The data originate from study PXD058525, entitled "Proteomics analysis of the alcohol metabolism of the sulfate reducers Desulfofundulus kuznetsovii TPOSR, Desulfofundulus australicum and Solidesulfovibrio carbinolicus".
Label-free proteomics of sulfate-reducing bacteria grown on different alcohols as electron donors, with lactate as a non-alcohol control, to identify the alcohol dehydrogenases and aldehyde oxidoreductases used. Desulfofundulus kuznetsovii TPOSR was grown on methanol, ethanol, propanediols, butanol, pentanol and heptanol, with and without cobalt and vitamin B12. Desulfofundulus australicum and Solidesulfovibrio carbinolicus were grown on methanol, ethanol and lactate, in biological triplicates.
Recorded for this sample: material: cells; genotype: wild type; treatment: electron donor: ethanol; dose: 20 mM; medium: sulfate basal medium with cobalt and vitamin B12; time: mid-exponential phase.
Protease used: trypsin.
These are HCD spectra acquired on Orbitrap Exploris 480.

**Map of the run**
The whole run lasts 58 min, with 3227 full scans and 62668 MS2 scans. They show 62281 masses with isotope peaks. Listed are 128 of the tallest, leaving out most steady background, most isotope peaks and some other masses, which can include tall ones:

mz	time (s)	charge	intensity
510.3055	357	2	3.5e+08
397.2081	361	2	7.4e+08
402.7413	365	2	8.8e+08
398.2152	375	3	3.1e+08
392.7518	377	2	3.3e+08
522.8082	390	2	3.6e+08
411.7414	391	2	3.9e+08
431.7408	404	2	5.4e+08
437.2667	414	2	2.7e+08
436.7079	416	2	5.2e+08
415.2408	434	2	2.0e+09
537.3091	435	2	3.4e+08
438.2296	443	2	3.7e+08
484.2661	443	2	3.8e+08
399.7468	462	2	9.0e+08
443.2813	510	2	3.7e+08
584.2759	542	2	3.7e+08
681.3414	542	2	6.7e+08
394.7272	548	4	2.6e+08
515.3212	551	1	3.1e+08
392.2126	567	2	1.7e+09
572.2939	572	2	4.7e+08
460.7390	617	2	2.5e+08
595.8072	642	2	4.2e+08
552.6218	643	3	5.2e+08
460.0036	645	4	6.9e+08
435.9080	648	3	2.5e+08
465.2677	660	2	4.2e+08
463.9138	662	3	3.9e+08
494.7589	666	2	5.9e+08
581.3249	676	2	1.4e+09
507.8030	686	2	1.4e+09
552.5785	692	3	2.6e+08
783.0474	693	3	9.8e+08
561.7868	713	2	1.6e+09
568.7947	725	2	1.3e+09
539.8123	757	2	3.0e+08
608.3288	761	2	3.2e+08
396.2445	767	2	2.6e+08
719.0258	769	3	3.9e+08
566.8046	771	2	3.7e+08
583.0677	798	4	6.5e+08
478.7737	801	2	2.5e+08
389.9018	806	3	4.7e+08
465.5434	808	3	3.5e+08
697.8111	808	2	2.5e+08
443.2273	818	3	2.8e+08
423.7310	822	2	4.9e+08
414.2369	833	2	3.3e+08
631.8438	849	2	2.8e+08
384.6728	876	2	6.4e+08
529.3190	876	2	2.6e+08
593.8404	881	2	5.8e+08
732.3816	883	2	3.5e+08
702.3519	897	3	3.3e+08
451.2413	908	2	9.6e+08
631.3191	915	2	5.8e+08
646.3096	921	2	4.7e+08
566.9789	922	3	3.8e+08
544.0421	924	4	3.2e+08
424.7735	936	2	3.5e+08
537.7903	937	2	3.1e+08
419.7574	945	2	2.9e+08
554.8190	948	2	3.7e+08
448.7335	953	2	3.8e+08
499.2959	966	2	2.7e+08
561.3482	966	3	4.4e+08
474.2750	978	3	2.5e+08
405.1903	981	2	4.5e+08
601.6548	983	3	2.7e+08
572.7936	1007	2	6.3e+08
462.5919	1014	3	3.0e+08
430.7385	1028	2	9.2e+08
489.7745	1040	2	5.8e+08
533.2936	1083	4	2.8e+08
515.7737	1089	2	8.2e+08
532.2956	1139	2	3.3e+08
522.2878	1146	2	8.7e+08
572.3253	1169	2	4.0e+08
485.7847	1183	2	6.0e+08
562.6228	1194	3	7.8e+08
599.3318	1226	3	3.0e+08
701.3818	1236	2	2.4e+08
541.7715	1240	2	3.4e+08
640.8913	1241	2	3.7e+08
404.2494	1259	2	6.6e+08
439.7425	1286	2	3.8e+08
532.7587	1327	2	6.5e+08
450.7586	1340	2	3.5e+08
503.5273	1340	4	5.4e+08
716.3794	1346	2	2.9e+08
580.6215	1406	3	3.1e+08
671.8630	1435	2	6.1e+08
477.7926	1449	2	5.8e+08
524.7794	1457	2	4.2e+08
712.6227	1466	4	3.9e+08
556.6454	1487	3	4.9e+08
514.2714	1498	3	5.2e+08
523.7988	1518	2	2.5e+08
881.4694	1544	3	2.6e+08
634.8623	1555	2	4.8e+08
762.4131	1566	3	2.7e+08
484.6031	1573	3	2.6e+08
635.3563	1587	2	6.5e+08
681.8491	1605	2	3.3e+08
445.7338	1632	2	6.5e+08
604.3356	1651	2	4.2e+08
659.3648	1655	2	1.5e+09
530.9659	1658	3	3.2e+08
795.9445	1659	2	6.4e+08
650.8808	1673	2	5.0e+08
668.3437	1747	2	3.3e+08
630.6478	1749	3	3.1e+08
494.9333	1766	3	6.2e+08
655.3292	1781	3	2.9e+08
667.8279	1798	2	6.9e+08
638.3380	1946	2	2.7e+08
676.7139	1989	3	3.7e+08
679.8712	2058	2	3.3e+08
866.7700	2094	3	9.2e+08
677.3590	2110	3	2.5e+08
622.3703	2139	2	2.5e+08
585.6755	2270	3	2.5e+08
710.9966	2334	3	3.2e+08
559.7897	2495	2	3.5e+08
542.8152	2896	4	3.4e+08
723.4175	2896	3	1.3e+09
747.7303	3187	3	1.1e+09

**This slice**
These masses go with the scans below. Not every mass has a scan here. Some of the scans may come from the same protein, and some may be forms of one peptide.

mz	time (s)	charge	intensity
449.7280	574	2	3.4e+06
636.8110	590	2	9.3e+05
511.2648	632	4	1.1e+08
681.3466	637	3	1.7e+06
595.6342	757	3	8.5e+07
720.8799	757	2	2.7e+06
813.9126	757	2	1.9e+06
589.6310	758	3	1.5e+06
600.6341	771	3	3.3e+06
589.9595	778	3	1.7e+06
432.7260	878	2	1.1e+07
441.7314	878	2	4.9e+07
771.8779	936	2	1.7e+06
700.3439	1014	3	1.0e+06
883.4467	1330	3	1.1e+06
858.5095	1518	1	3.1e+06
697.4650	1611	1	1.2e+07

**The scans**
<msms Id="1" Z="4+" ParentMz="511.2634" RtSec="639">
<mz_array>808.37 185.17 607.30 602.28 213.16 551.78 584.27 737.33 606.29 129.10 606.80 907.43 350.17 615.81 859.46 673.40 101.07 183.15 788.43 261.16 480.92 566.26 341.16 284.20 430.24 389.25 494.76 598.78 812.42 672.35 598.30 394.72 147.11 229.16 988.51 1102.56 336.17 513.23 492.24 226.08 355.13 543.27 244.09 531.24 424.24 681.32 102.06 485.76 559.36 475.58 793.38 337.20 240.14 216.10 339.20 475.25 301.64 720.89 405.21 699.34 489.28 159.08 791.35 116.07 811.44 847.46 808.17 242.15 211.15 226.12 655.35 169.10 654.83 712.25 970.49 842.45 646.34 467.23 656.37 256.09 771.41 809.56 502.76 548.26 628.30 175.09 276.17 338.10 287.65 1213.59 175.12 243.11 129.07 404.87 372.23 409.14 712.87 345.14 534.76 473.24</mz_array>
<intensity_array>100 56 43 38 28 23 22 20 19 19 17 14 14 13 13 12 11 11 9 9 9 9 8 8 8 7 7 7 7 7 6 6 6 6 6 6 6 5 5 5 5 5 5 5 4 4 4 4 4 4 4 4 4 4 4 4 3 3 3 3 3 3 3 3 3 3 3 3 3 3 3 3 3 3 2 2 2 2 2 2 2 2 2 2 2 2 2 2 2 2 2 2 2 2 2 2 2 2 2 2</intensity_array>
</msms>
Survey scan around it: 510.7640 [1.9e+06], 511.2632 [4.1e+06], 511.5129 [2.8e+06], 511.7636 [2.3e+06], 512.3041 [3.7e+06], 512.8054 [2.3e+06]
What each peak is: y1 (147.11) | y2 (261.16) | y3 (389.25) | y5 (559.36) | y6 (673.40) | y6²⁺ (337.20) | y7 (788.43) | y7²⁺ (394.72) | y8 (859.46) | y8²⁺ (430.24) | y9 (988.51) | y9²⁺ (494.76) | y10 (1102.56) | y10²⁺ (551.78) | y11²⁺ (615.81) | y12²⁺ (672.35) | y13²⁺ (720.89) | y13³⁺ (480.92) | b5 (531.24) | b6 (602.28) | b6²⁺ (301.64) | b7 (699.34) | b7²⁺ (350.17) | b8 (812.42) | y1-H2O (129.10) | y3-NH3 (372.23) | y6-NH3 (656.37) | y7-NH3 (771.41) | y8-NH3 (842.45) | y9-H2O (970.49) | y9-H2O²⁺ (485.76) | y10-NH3²⁺ (543.27) | y11-NH3 (1213.59) | y11-H2O²⁺ (606.80) | y11-NH3²⁺ (607.30) | b2-H2O (240.14) | b5-H2O (513.23) | b6-H2O (584.27) | b7-H2O (681.32) | b7-H2O²⁺ (341.16) | a1 (102.06) | int. GT (159.08) | int. AP (169.10) | int. PI-CO (183.15) | int. PI (211.15) | int. NE-CO (216.10) | int. NE-H2O (226.08) | int. IQ (242.15) | int. QN (243.11) | int. NE (244.09) | int. PIQ (339.20) | int. GTDA (345.14) | imm(Q) (101.07)
Top candidate: EKGTDAPIQNEADNGLKNK - 99%
Probable second peptide in the scan: IVAMNSETR (2+), giving y1 (175.12) | b2 (213.16) | y2 (276.17) | b3 (284.20) | y3 (405.21) | y4 (492.24) | y5 (606.29) | y6 (737.33) | y7 (808.37) | y8 (907.43)

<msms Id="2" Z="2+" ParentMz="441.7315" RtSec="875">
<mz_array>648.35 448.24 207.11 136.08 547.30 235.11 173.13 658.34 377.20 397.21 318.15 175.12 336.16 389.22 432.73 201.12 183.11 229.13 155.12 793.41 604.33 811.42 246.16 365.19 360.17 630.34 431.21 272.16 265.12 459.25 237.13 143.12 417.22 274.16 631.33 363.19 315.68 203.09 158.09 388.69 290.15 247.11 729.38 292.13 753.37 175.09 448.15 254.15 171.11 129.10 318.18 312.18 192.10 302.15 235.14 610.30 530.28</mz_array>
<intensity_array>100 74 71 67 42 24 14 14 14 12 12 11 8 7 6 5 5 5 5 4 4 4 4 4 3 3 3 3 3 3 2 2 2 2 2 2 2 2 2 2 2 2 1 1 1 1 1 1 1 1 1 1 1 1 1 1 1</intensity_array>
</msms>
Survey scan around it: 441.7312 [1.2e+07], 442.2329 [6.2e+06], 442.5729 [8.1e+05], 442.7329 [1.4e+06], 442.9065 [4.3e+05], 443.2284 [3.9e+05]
What each peak is: y1 (175.12) | y2 (246.16) | y3 (377.20) | y4 (448.24) | y5 (547.30) | y5²⁺ (274.16) | y6 (648.35) | y7 (811.42) | b2 (235.11) | b3 (336.16) | y1-NH3 (158.09) | y2-NH3 (229.13) | y3-NH3 (360.17) | y4-NH3 (431.21) | y5-NH3 (530.28) | y6-H2O (630.34) | y6-NH3 (631.33) | y6-H2O²⁺ (315.68) | y7-H2O (793.41) | y7-H2O²⁺ (397.21) | b3-H2O (318.15) | b4-H2O (417.22) | a2 (207.11) | parent-H2O²⁺ (432.73) | int. VA-CO (143.12) | int. VA (171.11) | int. TV-CO (173.13) | int. AM-CO (175.09) | int. TV-H2O (183.11) | int. TV (201.12) | int. AM (203.09) | int. YT-CO (237.13) | int. YT-H2O (247.11) | int. TVA-H2O (254.15) | int. YT (265.12) | int. TVA (272.16) | int. VAM (302.15) | imm(Y) (136.08)
Top candidate: AYTVAMAR - 99%

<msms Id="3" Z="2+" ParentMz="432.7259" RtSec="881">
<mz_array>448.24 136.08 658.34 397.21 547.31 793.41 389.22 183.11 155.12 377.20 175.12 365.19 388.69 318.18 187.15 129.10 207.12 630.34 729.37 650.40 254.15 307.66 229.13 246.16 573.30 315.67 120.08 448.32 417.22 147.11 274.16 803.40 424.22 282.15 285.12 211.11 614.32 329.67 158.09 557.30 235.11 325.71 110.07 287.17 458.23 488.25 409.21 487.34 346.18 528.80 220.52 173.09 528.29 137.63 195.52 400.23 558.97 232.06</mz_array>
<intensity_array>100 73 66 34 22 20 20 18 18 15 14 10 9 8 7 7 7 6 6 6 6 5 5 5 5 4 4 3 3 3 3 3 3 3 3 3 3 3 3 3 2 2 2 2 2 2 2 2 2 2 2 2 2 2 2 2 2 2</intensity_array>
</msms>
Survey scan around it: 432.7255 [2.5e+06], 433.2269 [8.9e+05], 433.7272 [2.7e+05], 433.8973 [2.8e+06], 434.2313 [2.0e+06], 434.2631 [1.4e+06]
Against scan 2, the neutral mass is about 18.01 Da lighter. Shared peaks include that scan's b2, y1, y2, y3, y4, y5 and y5²⁺. Moved by the same mass: that scan's y6 to 630.34, y7 to 793.41.
What each peak is: y1 (175.12) | y2 (246.16) | y3 (377.20) | y4 (448.24) | y5 (547.31) | y5²⁺ (274.16) | y6 (630.34) | y6²⁺ (315.67) | y7 (793.41) | y7²⁺ (397.21) | b2 (235.11) | b4 (417.22) | b5 (488.25) | y1-NH3 (158.09) | y2-NH3 (229.13) | y7-NH3²⁺ (388.69) | a2 (207.12) | a4 (389.22) | parent-NH3²⁺ (424.22) | int. T(-h2o)V-CO (155.12) | int. T(-h2o)V (183.11) | int. T(-h2o)VA (254.15) | int. YT(-h2o)V (346.18) | imm(Y) (136.08)
Top candidate: AYT(-h2o)VAMAR - 90%

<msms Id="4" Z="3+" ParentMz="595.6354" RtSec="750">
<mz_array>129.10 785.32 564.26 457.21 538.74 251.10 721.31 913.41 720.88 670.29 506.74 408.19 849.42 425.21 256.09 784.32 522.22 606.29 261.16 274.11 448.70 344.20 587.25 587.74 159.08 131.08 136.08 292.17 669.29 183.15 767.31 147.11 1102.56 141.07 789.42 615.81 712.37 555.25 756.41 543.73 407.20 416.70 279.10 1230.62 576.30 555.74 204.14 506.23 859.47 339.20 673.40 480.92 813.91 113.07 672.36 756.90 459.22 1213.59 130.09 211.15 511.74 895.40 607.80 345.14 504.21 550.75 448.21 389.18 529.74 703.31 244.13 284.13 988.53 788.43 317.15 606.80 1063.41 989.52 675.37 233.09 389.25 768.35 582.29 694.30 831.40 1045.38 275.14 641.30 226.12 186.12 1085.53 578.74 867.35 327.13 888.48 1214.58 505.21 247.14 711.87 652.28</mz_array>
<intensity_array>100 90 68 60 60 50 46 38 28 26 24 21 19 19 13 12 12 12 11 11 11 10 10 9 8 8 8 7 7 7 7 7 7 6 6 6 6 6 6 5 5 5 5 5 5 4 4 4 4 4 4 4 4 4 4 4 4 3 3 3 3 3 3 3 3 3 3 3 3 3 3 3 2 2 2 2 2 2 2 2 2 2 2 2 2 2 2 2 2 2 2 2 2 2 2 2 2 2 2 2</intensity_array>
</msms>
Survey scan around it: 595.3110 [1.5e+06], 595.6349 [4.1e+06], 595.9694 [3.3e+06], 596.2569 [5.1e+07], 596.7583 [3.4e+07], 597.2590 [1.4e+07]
Relative to scan 1, the neutral mass is about 257.14 Da lighter. Shared peaks include that scan's y3, y6, y7, y8, y10, y11²⁺, y12²⁺ and y13²⁺. Shifted by that mass: scan 1's b5 to 274.11 (b3 here), b6 to 345.14 (b4 here).
What each peak is: y1 (147.11) | y2 (261.16) | y2²⁺ (131.08) | y3 (389.25) | y6 (673.40) | y7 (788.43) | y8 (859.47) | y10 (1102.56) | y11 (1230.62) | y11²⁺ (615.81) | y12²⁺ (672.36) | y13²⁺ (720.88) | y14²⁺ (756.41) | y15²⁺ (813.91) | b2 (159.08) | b3 (274.11) | b4 (345.14) | y1-H2O (129.10) | y1-NH3 (130.09) | y2-NH3 (244.13) | y10-NH3 (1085.53) | y11-NH3 (1213.59) | y11-H2O²⁺ (606.80) | y13-H2O²⁺ (711.87) | y13-NH3²⁺ (712.37) | b2-H2O (141.07) | b3-H2O (256.09) | b4-H2O (327.13) | a4 (317.15)
Top candidate: GTDAPIQNEADNGLKNK - 99%
Probable second peptide in the scan: DYKDFDM(ox)GGK (2+), giving y2 (204.14) | b2 (279.10) | b3 (407.20) | y4 (408.19) | b4 (522.22) | b5 (669.29) | y6 (670.29) | b6 (784.32) | y7 (785.32) | y8 (913.41)

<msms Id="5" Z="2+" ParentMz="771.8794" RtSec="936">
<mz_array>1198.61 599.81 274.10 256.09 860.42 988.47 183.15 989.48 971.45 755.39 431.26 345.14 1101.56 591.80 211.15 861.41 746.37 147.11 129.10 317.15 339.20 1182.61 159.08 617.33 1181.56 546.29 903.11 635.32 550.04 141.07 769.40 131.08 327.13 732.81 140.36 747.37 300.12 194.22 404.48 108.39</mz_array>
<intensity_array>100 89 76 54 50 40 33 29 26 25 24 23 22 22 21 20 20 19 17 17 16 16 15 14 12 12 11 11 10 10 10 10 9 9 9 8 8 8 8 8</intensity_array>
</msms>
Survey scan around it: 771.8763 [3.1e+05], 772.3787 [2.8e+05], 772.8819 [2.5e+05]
Against scan 4, this peptide measures about 242.14 Da lighter. Recurring here: that scan's b2, b3, b4 and y1. Moved by the same mass, divided by the ion's charge: that scan's y6 to 431.26 (y4 here), y7 to 546.29 (y5 here), y8 to 617.33 (y6 here), y10 to 860.42 (y8 here), y13²⁺ to 599.81 (y11²⁺ here).
What each peak is: y1 (147.11) | y4 (431.26) | y5 (546.29) | y6 (617.33) | y7 (746.37) | y8 (860.42) | y10 (1101.56) | y11 (1198.61) | y11²⁺ (599.81) | b2 (159.08) | b3 (274.10) | b4 (345.14) | y1-H2O (129.10) | y9-NH3 (971.45) | b2-H2O (141.07) | b3-H2O (256.09) | b4-H2O (327.13) | a2 (131.08) | a4 (317.15) | int. PI-CO (183.15) | int. PI (211.15) | int. PIQ (339.20)
Top candidate: GTDAPIQNEADNGLK - 99%

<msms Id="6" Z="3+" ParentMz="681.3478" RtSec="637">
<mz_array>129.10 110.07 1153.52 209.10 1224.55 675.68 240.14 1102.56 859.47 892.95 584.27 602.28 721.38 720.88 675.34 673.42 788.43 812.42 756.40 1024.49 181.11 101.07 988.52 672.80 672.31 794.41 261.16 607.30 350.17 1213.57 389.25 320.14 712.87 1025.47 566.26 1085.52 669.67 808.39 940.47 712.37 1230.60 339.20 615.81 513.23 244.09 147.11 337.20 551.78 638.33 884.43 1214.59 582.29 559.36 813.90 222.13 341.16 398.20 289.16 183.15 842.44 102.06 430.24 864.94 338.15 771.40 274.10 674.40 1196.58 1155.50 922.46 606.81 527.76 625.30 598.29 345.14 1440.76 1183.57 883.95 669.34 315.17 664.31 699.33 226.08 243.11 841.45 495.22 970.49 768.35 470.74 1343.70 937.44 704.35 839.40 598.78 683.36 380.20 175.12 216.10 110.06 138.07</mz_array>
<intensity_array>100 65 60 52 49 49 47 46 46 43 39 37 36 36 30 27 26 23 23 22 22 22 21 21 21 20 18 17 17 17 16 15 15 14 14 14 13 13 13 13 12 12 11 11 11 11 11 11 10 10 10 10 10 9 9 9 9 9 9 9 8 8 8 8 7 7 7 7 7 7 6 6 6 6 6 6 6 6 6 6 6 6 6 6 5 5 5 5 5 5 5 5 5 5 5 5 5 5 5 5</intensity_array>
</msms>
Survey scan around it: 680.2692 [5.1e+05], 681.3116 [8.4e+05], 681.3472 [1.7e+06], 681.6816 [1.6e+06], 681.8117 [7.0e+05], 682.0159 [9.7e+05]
Same neutral mass as scan 1, at another charge and at about the same time. Recurring here: that scan's y7, y8, y8²⁺, y9, y10, y10²⁺, y11²⁺ and y13²⁺.
What each peak is: y1 (147.11) | y2 (261.16) | y3 (389.25) | y5 (559.36) | y6²⁺ (337.20) | y7 (788.43) | y8 (859.47) | y8²⁺ (430.24) | y9 (988.52) | y10 (1102.56) | y10²⁺ (551.78) | y11 (1230.60) | y11²⁺ (615.81) | y12 (1343.70) | y13 (1440.76) | y13²⁺ (720.88) | y14²⁺ (756.40) | y15²⁺ (813.90) | y17²⁺ (892.95) | y18³⁺ (638.33) | b3 (315.17) | b6 (602.28) | b7 (699.33) | b7²⁺ (350.17) | b8 (812.42) | b9 (940.47) | b9²⁺ (470.74) | b10²⁺ (527.76) | b11 (1183.57) | y1-H2O (129.10) | y7-NH3 (771.40) | y8-H2O (841.45) | y8-NH3 (842.44) | y9-H2O (970.49) | y10-NH3 (1085.52) | y11-H2O²⁺ (606.81) | y11-NH3²⁺ (607.30) | y13-NH3²⁺ (712.37) | y17-H2O²⁺ (883.95) | y17-NH3²⁺ (884.43) | b2-H2O (240.14) | b4-H2O (398.20) | b5-H2O (513.23) | b6-H2O (584.27) | b7-H2O²⁺ (341.16) | b8-H2O (794.41) | b9-H2O (922.46) | a1 (102.06) | parent-H2O³⁺ (675.34) | parent-NH3³⁺ (675.68) | int. NE-CO (216.10) | int. NE-H2O (226.08) | int. QN (243.11) | int. NE (244.09) | int. GTD (274.10) | int. PIQ (339.20) | int. GTDA (345.14) | int. PIQNE (582.29) | imm(Q) (101.07) | y13-NH3²⁺ iso1 (712.87) | y13²⁺ iso1 (721.38)
Top candidate: EKGTDAPIQNEADNGLKNK - 99%
Probable second peptide in the scan: HAESEYNLENR (2+), giving y1 (175.12) | b2 (209.10) | y2 (289.16) | b3 (338.15) | y6 (808.39) | y7 (937.44) | y9 (1153.52) | y10 (1224.55)

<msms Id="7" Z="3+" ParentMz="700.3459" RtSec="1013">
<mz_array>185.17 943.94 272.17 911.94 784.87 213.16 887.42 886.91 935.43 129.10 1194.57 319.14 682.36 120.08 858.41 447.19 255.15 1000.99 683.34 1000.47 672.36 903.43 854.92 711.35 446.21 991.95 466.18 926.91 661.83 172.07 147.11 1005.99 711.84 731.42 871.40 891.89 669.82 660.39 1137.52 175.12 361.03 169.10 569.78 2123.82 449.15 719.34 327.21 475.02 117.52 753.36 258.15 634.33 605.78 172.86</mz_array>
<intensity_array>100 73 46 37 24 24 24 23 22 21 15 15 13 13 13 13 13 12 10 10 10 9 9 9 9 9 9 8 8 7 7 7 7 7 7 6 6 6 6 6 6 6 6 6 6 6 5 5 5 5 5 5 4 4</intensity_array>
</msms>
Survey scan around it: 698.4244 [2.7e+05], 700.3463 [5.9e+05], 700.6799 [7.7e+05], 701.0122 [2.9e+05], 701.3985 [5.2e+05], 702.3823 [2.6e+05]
What each peak is: y1 (147.11) | y10 (1137.52) | y11 (1194.57) | y13²⁺ (711.35) | y14²⁺ (784.87) | y15²⁺ (858.41) | y16²⁺ (886.91) | y17²⁺ (943.94) | y18²⁺ (1000.47) | b2 (213.16) | b3 (327.21) | y1-H2O (129.10) | y2-H2O (258.15) | y16-CH4SO²⁺ (854.92) | y17-CH4SO²⁺ (911.94) | y17-NH3²⁺ (935.43) | y18-NH3²⁺ (991.95) | b17-H2O²⁺ (903.43) | a2 (185.17) | int. NG (172.07) | int. NGF (319.14) | imm(F) (120.08)
Top candidate: VINGFM(ox)VQGGGMDKNMKEK - 65%; VINGFMVQGGGMDKNM(ox)KEK - 20%; VINGFMVQGGGM(ox)DKNMKEK - 15%
Same sequence; the site is what is uncertain.

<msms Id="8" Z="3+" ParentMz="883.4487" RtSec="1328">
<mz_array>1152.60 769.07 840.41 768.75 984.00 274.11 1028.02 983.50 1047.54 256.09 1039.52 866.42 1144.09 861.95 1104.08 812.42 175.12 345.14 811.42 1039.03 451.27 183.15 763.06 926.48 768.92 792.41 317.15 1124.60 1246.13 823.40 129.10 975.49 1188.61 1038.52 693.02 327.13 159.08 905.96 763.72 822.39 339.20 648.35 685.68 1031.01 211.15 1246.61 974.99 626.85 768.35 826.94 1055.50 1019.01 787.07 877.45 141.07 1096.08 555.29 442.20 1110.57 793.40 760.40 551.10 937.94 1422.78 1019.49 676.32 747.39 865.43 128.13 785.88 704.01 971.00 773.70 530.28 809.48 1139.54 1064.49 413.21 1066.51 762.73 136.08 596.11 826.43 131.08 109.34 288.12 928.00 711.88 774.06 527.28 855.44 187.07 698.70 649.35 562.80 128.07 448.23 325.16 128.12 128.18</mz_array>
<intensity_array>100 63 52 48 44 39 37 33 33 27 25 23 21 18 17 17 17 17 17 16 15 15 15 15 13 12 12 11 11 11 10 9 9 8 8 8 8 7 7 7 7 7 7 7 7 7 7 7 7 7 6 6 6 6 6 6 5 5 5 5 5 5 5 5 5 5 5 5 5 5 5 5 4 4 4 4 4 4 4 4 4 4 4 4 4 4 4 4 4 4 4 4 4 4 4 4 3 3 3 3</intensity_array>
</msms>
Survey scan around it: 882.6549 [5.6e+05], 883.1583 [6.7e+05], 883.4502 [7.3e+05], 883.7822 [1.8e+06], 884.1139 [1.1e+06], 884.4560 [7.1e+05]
Compared with scan 4, the neutral mass is about 863.44 Da heavier. Shared peaks include scan 4's b2, b3 and b4. Moved by the same mass, divided by the ion's charge: scan 4's y2 to 1124.60 (y10 here), y2²⁺ to 562.80 (y10²⁺ here), y11²⁺ to 1047.54 (y19²⁺ here), y12²⁺ to 1104.08 (y20²⁺ here), y13²⁺ to 1152.60 (y21²⁺ here).
What each peak is: y1 (175.12) | y4 (448.23) | y6 (648.35) | y7 (811.42) | y10 (1124.60) | y10²⁺ (562.80) | y11²⁺ (626.85) | y13 (1422.78) | y14²⁺ (768.92) | y15²⁺ (826.43) | y16²⁺ (861.95) | y17²⁺ (926.48) | y18²⁺ (983.50) | y19²⁺ (1047.54) | y20²⁺ (1104.08) | y21²⁺ (1152.60) | y22³⁺ (792.41) | b2 (159.08) | b3 (274.11) | b4 (345.14) | b5 (442.20) | b6 (555.29) | y5-NH3 (530.28) | y7-H2O (793.40) | y8-NH3 (865.43) | y14-NH3²⁺ (760.40) | y18-NH3²⁺ (974.99) | y19-H2O²⁺ (1038.52) | y19-NH3²⁺ (1039.03) | y21-NH3²⁺ (1144.09) | b2-H2O (141.07) | b3-H2O (256.09) | b4-H2O (327.13) | a2 (131.08) | a4 (317.15) | a6 (527.28) | parent-H2O³⁺ (877.45) | int. PI-CO (183.15) | int. DA (187.07) | int. PI (211.15) | int. TDA (288.12) | int. PIQ (339.20) | imm(Y) (136.08) | y7 iso1 (812.42) | y15²⁺ iso1 (826.94) | y18²⁺ iso1 (984.00) | y19-NH3²⁺ iso1 (1039.52)
Top candidate: GTDAPIQNEADNGLKNKAYTVAMAR - 99%

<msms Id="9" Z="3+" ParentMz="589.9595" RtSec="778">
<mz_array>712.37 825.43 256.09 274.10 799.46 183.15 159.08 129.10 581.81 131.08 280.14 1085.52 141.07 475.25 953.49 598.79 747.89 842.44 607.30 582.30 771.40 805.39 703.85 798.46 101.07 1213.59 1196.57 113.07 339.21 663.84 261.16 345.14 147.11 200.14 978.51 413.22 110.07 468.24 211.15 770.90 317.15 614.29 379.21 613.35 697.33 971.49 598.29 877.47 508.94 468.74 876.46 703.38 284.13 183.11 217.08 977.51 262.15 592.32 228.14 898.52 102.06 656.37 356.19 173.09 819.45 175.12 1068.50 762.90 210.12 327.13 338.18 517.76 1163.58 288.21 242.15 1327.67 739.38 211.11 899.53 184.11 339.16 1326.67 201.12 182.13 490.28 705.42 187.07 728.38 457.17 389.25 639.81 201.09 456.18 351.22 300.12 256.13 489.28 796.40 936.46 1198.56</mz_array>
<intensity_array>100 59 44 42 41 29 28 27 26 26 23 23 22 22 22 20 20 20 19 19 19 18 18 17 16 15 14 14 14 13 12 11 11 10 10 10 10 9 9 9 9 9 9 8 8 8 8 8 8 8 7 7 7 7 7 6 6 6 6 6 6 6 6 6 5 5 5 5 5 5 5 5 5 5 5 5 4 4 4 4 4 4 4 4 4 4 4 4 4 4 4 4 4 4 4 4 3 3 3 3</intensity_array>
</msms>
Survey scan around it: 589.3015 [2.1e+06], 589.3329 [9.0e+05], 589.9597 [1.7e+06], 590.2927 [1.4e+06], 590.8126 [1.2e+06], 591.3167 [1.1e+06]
Against scan 4, this peptide measures about 17.03 Da lighter. Recurring here: that scan's b2, b3, b4, y1, y2, y2²⁺ and y3. Moved by the same mass, divided by the ion's charge: that scan's y7 to 771.40, y8 to 842.44, y10 to 1085.52, y11 to 1213.59, y11²⁺ to 607.30.
What each peak is: y1 (147.11) | y2 (261.16) | y2²⁺ (131.08) | y3 (389.25) | y7 (771.40) | y8 (842.44) | y9 (971.49) | y10 (1085.52) | y11 (1213.59) | y11²⁺ (607.30) | y12 (1326.67) | y12²⁺ (663.84) | y13²⁺ (712.37) | y14²⁺ (747.89) | y15²⁺ (805.39) | b2 (159.08) | b3 (274.10) | b4 (345.14) | y1-H2O (129.10) | y10-NH3 (1068.50) | y11-NH3 (1196.57) | y11-H2O²⁺ (598.29) | y11-NH3²⁺ (598.79) | y13-NH3²⁺ (703.85) | y14-NH3²⁺ (739.38) | b2-H2O (141.07) | b3-H2O (256.09) | b4-H2O (327.13) | a4 (317.15) | int. EA-CO (173.09) | int. PI-CO (183.15) | int. DA (187.07) | int. EA (201.09) | int. PI (211.15) | int. TD (217.08) | int. IQ (242.15) | int. DAP (284.13) | int. IQN (356.19) | imm(Q) (101.07) | imm(E) (102.06) | y12 iso1 (1327.67)
Top candidate: GTDAPIQNEADN(-nh3)GLKNK - 70%; anything else - 30%

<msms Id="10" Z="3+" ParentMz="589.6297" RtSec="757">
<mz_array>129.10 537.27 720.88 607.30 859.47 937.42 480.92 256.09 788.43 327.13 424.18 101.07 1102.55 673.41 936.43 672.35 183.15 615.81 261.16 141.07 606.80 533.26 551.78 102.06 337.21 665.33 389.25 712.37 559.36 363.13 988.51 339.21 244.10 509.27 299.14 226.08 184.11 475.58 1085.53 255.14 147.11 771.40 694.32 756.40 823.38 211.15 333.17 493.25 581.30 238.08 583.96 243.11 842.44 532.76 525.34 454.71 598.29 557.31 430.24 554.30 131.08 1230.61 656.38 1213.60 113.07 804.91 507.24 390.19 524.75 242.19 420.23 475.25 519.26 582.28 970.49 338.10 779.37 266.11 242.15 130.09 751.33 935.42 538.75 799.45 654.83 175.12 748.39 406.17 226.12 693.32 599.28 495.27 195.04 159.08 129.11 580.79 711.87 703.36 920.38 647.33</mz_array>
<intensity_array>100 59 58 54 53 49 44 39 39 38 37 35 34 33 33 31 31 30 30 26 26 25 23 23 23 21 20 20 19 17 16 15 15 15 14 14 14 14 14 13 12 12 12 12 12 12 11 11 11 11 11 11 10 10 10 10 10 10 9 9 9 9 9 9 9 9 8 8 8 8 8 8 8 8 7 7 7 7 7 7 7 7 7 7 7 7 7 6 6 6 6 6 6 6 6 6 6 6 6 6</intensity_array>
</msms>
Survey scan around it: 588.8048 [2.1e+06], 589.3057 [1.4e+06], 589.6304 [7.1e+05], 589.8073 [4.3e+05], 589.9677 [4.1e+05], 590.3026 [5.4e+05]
Compared with scan 4, this peptide measures about 18.02 Da lighter. The peaks in common include scan 4's y7, y8, y10, y11, y11²⁺, y12²⁺, y13²⁺ and y14²⁺. Moved by the same mass, divided by the ion's charge: scan 4's b3 to 256.09, b4 to 327.13, y15²⁺ to 804.91.
What each peak is: y1 (147.11) | y2 (261.16) | y2²⁺ (131.08) | y3 (389.25) | y5 (559.36) | y6 (673.41) | y6²⁺ (337.21) | y7 (788.43) | y8 (859.47) | y8²⁺ (430.24) | y9 (988.51) | y10 (1102.55) | y10²⁺ (551.78) | y11 (1230.61) | y11²⁺ (615.81) | y12²⁺ (672.35) | y13²⁺ (720.88) | y14²⁺ (756.40) | y15²⁺ (804.91) | b2 (159.08) | b3 (256.09) | b4 (327.13) | b5 (424.18) | b6 (537.27) | b7 (665.33) | b8 (779.37) | y1-H2O (129.10) | y1-NH3 (130.09) | y6-NH3 (656.38) | y7-NH3 (771.40) | y8-NH3 (842.44) | y9-H2O (970.49) | y10-NH3 (1085.53) | y11-NH3 (1213.60) | y11-H2O²⁺ (606.80) | y11-NH3²⁺ (607.30) | y13-H2O²⁺ (711.87) | y13-NH3²⁺ (712.37) | b2-H2O (141.07) | b3-H2O (238.08) | b5-H2O (406.17) | b6-H2O (519.26) | a4 (299.14) | int. PI-CO (183.15) | int. PI (211.15) | int. NE-H2O (226.08) | int. IQ (242.15) | int. LK (242.19) | int. QN (243.11) | int. NE (244.10) | int. D(-h2o)AP (266.11) | int. PIQ (339.21) | imm(Q) (101.07) | imm(E) (102.06)
Top candidate: GTD(-h2o)APIQNEADNGLKNK - 85%; GT(-h2o)DAPIQNEADNGLKNK - 5%
Same sequence; the site is what is uncertain.

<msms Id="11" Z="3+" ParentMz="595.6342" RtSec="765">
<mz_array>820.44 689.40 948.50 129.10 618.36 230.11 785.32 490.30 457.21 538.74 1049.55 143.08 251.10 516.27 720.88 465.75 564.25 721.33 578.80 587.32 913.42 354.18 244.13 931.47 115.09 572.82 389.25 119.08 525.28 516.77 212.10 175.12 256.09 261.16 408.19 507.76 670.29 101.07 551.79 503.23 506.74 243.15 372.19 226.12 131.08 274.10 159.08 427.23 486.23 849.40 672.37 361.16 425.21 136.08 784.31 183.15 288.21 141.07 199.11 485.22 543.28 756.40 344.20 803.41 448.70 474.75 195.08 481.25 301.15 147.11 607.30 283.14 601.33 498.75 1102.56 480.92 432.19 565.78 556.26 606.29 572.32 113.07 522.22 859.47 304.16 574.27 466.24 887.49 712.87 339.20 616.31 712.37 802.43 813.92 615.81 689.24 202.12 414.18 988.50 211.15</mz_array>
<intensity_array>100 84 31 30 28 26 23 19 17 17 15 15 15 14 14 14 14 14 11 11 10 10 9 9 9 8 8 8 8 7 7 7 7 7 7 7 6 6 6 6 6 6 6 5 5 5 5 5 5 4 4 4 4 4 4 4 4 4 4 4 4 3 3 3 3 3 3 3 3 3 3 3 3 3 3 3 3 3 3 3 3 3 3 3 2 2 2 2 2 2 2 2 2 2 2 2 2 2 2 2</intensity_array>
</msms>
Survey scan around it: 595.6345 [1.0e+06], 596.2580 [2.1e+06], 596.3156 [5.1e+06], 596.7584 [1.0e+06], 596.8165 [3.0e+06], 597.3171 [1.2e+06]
Same precursor as scan 4 and at about the same time. The peaks in common include that scan's y3, y8, y10, y11²⁺, y12²⁺, y13²⁺, y14²⁺ and y15²⁺.
What each peak is: y1 (147.11) | y2 (261.16) | y2²⁺ (131.08) | y3 (389.25) | y8 (859.47) | y9 (988.50) | y10 (1102.56) | y10²⁺ (551.79) | y11²⁺ (615.81) | y12²⁺ (672.37) | y13²⁺ (720.88) | y14²⁺ (756.40) | y15²⁺ (813.92) | b2 (159.08) | b3 (274.10) | y1-H2O (129.10) | y2-H2O (243.15) | y2-NH3 (244.13) | y10-NH3²⁺ (543.28) | y11-NH3²⁺ (607.30) | y13-NH3²⁺ (712.37) | b2-H2O (141.07) | b3-H2O (256.09) | imm(Q) (101.07) | y11²⁺ iso1 (616.31)
Top candidate: GTDAPIQNEADNGLKNK - 90%
Probable second peptide in the scan: AATQMAQTTLR (2+), giving b2 (143.08) | y1 (175.12) | y2 (288.21) | b4 (372.19) | y4 (490.30) | b5 (503.23) | b6 (574.27) | y5 (618.36) | y6 (689.40) | y7 (820.44) | y8 (948.50) | y9 (1049.55)

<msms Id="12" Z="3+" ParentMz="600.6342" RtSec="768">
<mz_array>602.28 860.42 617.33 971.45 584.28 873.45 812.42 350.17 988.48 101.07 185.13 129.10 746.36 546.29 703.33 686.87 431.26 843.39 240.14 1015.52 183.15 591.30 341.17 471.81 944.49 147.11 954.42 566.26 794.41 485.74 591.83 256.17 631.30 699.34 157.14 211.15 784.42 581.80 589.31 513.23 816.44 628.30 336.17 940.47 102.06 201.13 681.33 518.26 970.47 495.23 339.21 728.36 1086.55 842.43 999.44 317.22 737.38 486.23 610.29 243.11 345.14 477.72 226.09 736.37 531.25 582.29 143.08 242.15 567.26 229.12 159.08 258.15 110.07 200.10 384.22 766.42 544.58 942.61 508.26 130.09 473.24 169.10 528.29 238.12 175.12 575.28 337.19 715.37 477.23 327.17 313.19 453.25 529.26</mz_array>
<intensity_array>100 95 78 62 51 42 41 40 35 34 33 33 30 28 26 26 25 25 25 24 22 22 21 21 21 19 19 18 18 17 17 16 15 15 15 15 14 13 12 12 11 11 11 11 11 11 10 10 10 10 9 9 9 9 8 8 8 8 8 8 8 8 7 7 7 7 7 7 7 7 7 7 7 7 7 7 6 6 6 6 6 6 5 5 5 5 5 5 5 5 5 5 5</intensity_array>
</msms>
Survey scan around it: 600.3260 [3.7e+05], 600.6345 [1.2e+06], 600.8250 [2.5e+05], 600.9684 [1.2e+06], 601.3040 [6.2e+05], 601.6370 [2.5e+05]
Compared with scan 6, the neutral mass is about 242.14 Da lighter. The peaks in common include that scan's b6, b7, b7²⁺, b8, b9 and y1. Shifted by that mass: scan 6's y5 to 317.22 (y3 here), y7 to 546.29 (y5 here), y8 to 617.33 (y6 here), y9 to 746.36 (y7 here), y10 to 860.42 (y8 here).
What each peak is: y1 (147.11) | y3 (317.22) | y4 (431.26) | y5 (546.29) | y6 (617.33) | y7 (746.36) | y8 (860.42) | y9 (988.48) | b2 (258.15) | b5 (531.25) | b6 (602.28) | b7 (699.34) | b7²⁺ (350.17) | b8 (812.42) | b9 (940.47) | y1-H2O (129.10) | y1-NH3 (130.09) | y5-H2O (528.29) | y5-NH3 (529.26) | y7-H2O (728.36) | y8-NH3 (843.39) | y9-H2O (970.47) | y9-NH3 (971.45) | y9-H2O²⁺ (485.74) | y9-NH3²⁺ (486.23) | y11-NH3²⁺ (591.30) | b2-H2O (240.14) | b5-H2O (513.23) | b6-H2O (584.28) | b7-H2O (681.33) | b7-H2O²⁺ (341.17) | b8-H2O (794.41) | a1 (102.06) | a8 (784.42) | int. GT (159.08) | int. AP (169.10) | int. PI-CO (183.15) | int. PI (211.15) | int. IQ (242.15) | int. QN (243.11) | int. PIQ (339.21) | int. GTDA (345.14) | int. PIQN (453.25) | int. PIQNE (582.29) | imm(Q) (101.07)
Top candidate: EKGTDAPIQNEADNGLK - 99%
Probable second peptide in the scan: LAAAGLNAGNAEK (2+), giving b2 (185.13) | b3 (256.17) | y5 (518.26) | y9 (873.45) | y10 (944.49)

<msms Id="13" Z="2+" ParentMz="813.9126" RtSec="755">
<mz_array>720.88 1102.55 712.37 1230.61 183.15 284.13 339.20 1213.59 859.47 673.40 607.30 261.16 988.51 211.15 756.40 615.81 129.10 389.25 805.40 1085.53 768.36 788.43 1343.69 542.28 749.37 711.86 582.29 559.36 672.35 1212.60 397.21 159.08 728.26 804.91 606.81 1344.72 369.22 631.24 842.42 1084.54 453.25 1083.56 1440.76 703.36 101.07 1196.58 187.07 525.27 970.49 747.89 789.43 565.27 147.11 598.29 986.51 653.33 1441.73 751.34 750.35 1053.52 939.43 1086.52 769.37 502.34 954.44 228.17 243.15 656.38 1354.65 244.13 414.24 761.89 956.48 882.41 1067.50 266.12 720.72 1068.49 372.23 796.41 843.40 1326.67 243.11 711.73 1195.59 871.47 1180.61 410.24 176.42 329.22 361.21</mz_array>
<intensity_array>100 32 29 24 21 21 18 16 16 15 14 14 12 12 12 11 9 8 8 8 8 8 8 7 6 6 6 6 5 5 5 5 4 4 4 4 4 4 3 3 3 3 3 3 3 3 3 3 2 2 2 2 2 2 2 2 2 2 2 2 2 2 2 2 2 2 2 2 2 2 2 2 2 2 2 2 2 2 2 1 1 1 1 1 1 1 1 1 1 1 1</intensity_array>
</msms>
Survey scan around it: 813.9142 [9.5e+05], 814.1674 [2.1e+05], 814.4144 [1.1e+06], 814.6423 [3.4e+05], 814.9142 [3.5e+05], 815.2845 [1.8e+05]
Compared with scan 11, the neutral mass is about 158.07 Da lighter. The two peak together, so the shorter may have broken off the longer in the ion source. Recurring here: scan 11's y3, y8, y9, y10, y11²⁺, y12²⁺, y13²⁺ and y14²⁺.
What each peak is: y1 (147.11) | y2 (261.16) | y3 (389.25) | y4 (502.34) | y5 (559.36) | y6 (673.40) | y7 (788.43) | y8 (859.47) | y9 (988.51) | y10 (1102.55) | y11 (1230.61) | y11²⁺ (615.81) | y12 (1343.69) | y12²⁺ (672.35) | y13 (1440.76) | y13²⁺ (720.88) | y14²⁺ (756.40) | b2 (187.07) | b3 (284.13) | b4 (397.21) | b5 (525.27) | b7 (768.36) | y1-H2O (129.10) | y2-H2O (243.15) | y2-NH3 (244.13) | y3-NH3 (372.23) | y6-NH3 (656.38) | y10-H2O (1084.54) | y10-NH3 (1085.53) | y11-H2O (1212.60) | y11-NH3 (1213.59) | y11-H2O²⁺ (606.81) | y11-NH3²⁺ (607.30) | y12-NH3 (1326.67) | y13-NH3²⁺ (712.37) | y14-NH3²⁺ (747.89) | b3-H2O (266.12) | b7-H2O (750.35) | a2 (159.08) | a4 (369.22) | parent-H2O²⁺ (804.91) | parent-NH3²⁺ (805.40) | int. PI-CO (183.15) | int. PI (211.15) | int. PIQ (339.20) | int. APIQ (410.24) | int. PIQN (453.25) | int. PIQNE (582.29) | int. PIQNEA (653.33) | imm(Q) (101.07)
Top candidate: DAPIQNEADNGLKNK - 99%

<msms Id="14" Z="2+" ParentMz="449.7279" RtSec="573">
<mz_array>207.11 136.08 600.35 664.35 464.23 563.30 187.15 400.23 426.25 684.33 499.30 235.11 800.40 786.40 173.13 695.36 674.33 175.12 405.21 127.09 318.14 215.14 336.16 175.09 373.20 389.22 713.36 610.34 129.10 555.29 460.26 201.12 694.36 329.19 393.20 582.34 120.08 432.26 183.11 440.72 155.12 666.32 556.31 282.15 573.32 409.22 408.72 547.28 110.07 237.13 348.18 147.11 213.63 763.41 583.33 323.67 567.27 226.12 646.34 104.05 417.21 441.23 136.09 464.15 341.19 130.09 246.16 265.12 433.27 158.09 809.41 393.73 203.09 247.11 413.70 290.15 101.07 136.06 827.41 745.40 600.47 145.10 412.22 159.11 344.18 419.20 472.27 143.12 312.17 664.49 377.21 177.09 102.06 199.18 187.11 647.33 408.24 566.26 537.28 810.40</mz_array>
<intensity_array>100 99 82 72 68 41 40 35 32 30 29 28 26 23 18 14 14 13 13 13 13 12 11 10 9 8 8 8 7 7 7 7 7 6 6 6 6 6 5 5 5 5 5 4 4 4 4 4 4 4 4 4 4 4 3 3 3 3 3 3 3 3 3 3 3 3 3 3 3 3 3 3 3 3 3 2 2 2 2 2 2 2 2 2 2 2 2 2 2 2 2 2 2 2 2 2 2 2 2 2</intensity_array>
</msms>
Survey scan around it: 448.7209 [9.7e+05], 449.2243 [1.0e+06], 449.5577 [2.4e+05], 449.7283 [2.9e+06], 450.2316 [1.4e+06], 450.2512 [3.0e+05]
Against scan 2, the neutral mass is about 15.99 Da heavier. Shared peaks include scan 2's b2, b3, y1 and y2. Moved by the same mass, divided by the ion's charge: that scan's y3 to 393.20, y4 to 464.23, y5 to 563.30, y5²⁺ to 282.15, y6 to 664.35.
What each peak is: y1 (175.12) | y2 (246.16) | y3 (393.20) | y4 (464.23) | y5 (563.30) | y5²⁺ (282.15) | y6 (664.35) | y7 (827.41) | b2 (235.11) | b3 (336.16) | y1-NH3 (158.09) | y3-CH4SO (329.19) | y4-CH4SO (400.23) | y5-CH4SO (499.30) | y6-CH4SO (600.35) | y6-H2O (646.34) | y6-H2O²⁺ (323.67) | y7-CH4SO (763.41) | y7-H2O (809.41) | y7-H2O²⁺ (405.21) | b3-H2O (318.14) | b4-H2O (417.21) | a2 (207.11) | parent-H2O²⁺ (440.72) | int. TV-CO (173.13) | int. TV-H2O (183.11) | int. TV (201.12) | int. YT-CO (237.13) | int. YT-H2O (247.11) | int. YT (265.12) | int. TVAM(ox) (419.20) | imm(M) (104.05) | imm(Y) (136.08)
Top candidate: AYTVAM(ox)AR - 99%

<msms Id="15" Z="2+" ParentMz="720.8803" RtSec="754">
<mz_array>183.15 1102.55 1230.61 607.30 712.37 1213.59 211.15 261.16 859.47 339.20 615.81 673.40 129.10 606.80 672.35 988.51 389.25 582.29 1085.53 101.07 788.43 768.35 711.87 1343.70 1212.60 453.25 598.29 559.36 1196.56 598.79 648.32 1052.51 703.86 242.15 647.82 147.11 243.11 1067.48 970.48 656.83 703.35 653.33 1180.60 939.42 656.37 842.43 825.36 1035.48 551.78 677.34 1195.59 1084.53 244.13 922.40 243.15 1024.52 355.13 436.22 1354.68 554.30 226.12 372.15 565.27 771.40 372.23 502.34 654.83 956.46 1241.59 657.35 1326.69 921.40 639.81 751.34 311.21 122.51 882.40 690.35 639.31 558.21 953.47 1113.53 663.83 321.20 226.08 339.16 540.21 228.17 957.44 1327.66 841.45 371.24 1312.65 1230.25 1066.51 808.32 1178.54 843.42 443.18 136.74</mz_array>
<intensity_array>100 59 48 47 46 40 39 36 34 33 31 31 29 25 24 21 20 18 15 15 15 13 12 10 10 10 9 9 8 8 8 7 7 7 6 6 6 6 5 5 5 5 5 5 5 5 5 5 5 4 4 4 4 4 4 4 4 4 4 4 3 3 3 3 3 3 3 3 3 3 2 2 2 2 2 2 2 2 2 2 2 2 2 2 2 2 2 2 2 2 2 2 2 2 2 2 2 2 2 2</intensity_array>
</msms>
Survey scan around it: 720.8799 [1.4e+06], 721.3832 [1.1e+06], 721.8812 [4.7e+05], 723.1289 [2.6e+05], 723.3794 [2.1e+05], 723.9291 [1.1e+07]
Relative to scan 13, the neutral mass is about 186.06 Da lighter. The two peak together, so the shorter may have broken off the longer in the ion source. Recurring here: scan 13's y7, y8, y9, y10, y11, y11²⁺, y12 and y12²⁺. Shifted by that mass: that scan's b4 to 211.15 (b2 here), b5 to 339.20 (b3 here), b7 to 582.29 (b5 here).
What each peak is: y1 (147.11) | y2 (261.16) | y3 (389.25) | y4 (502.34) | y5 (559.36) | y6 (673.40) | y7 (788.43) | y8 (859.47) | y9 (988.51) | y10 (1102.55) | y10²⁺ (551.78) | y11 (1230.61) | y11²⁺ (615.81) | y12 (1343.70) | y12²⁺ (672.35) | b2 (211.15) | b3 (339.20) | b4 (453.25) | b5 (582.29) | b6 (653.33) | b7 (768.35) | b8 (882.40) | b9 (939.42) | b10 (1052.51) | b11 (1180.60) | b12²⁺ (647.82) | y1-H2O (129.10) | y2-H2O (243.15) | y2-NH3 (244.13) | y3-H2O (371.24) | y3-NH3 (372.23) | y6-NH3 (656.37) | y7-NH3 (771.40) | y8-H2O (841.45) | y10-NH3 (1085.53) | y11-H2O (1212.60) | y11-NH3 (1213.59) | y11-H2O²⁺ (606.80) | y11-NH3²⁺ (607.30) | y12-NH3²⁺ (663.83) | b3-H2O (321.20) | b4-NH3 (436.22) | b5-NH3 (565.27) | b7-NH3 (751.34) | b9-H2O (921.40) | b9-NH3 (922.40) | b10-NH3 (1035.48) | b12-NH3²⁺ (639.31) | a2 (183.15) | a3 (311.21) | a5 (554.30) | a10 (1024.52) | parent-H2O²⁺ (711.87) | parent-NH3²⁺ (712.37) | int. IQ (242.15) | int. QN (243.11) | int. QNE (372.15) | imm(Q) (101.07) | b12²⁺ iso1 (648.32)
Top candidate: PIQNEADNGLKNK - 99%

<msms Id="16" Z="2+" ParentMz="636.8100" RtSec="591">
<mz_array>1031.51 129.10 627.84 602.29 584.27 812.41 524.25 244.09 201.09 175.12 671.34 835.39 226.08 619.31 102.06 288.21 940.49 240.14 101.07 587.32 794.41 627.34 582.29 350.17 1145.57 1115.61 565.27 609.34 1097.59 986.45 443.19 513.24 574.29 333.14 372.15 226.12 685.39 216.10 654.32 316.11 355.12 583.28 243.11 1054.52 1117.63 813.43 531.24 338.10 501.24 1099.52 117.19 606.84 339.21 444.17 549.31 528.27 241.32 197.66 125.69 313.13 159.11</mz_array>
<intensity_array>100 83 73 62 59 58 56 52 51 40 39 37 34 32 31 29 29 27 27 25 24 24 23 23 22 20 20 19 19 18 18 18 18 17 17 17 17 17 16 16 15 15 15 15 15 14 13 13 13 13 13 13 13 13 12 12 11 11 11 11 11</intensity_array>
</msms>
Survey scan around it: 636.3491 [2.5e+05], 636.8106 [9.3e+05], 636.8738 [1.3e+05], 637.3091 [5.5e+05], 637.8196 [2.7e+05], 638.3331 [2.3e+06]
Against scan 12, the neutral mass is about 527.28 Da lighter. Recurring here: that scan's b5, b6, b7²⁺, b8 and b9. Shifted by that mass: scan 12's y8 to 333.14 (y3 here).
What each peak is: y3 (333.14) | y5 (574.29) | y6 (671.34) | b5 (531.24) | b6 (602.29) | b7²⁺ (350.17) | b8 (812.41) | b9 (940.49) | b10 (1054.52) | y2-H2O (201.09) | y3-NH3 (316.11) | y4-H2O (443.19) | y4-NH3 (444.17) | y6-NH3 (654.32) | b2-H2O (240.14) | b5-H2O (513.24) | b6-H2O (584.27) | b8-H2O (794.41) | b11-H2O²⁺ (583.28) | a1 (102.06) | int. PIQ (339.21) | int. QNE (372.15) | int. PIQNE (582.29) | imm(Q) (101.07)
Top candidate: EKGTDAPIQNEA - 99%

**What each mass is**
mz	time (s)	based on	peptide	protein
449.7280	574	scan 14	AYTVAM(ox)AR	Peptidyl-prolyl cis-trans isomerase (A0A4P6I0N0)
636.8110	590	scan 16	EKGTDAPIQNEA	Peptidyl-prolyl cis-trans isomerase (A0A4P6I0N0)
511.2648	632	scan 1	EKGTDAPIQNEADNGLKNK	Peptidyl-prolyl cis-trans isomerase (A0A4P6I0N0)
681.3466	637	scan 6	EKGTDAPIQNEADNGLKNK	Peptidyl-prolyl cis-trans isomerase (A0A4P6I0N0)
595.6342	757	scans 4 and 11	GTDAPIQNEADNGLKNK	Peptidyl-prolyl cis-trans isomerase (A0A4P6I0N0)
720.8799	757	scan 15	PIQNEADNGLKNK	Peptidyl-prolyl cis-trans isomerase (A0A4P6I0N0)
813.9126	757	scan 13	DAPIQNEADNGLKNK	Peptidyl-prolyl cis-trans isomerase (A0A4P6I0N0)
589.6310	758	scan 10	GTD(-h2o)APIQNEADNGLKNK (site uncertain)	Peptidyl-prolyl cis-trans isomerase (A0A4P6I0N0)
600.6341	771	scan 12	EKGTDAPIQNEADNGLK	Peptidyl-prolyl cis-trans isomerase (A0A4P6I0N0)
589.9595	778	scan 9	GTDAPIQNEADN(-nh3)GLKNK (uncertain)	Peptidyl-prolyl cis-trans isomerase (A0A4P6I0N0), if the peptide is right
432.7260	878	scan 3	AYT(-h2o)VAMAR	Peptidyl-prolyl cis-trans isomerase (A0A4P6I0N0)
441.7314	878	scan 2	AYTVAMAR	Peptidyl-prolyl cis-trans isomerase (A0A4P6I0N0)
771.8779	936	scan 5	GTDAPIQNEADNGLK	Peptidyl-prolyl cis-trans isomerase (A0A4P6I0N0)
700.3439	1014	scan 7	VINGFM(ox)VQGGGMDKNMKEK (site uncertain)	Peptidyl-prolyl cis-trans isomerase (A0A4P6I0N0)
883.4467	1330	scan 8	GTDAPIQNEADNGLKNKAYTVAMAR	Peptidyl-prolyl cis-trans isomerase (A0A4P6I0N0)
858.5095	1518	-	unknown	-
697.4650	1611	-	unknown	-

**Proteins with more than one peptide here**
- Scans 1, 2, 3, 4, 5, 6, 7, 8, 10, 11, 12, 13, 14, 15 and 16: 10 peptides of Peptidyl-prolyl cis-trans isomerase (C3Y92_08645, A0A4P6I0N0, Solidesulfovibrio carbinolicus). These scans cover residues 81-124 of its 202 residues. Scan 9 may belong here too.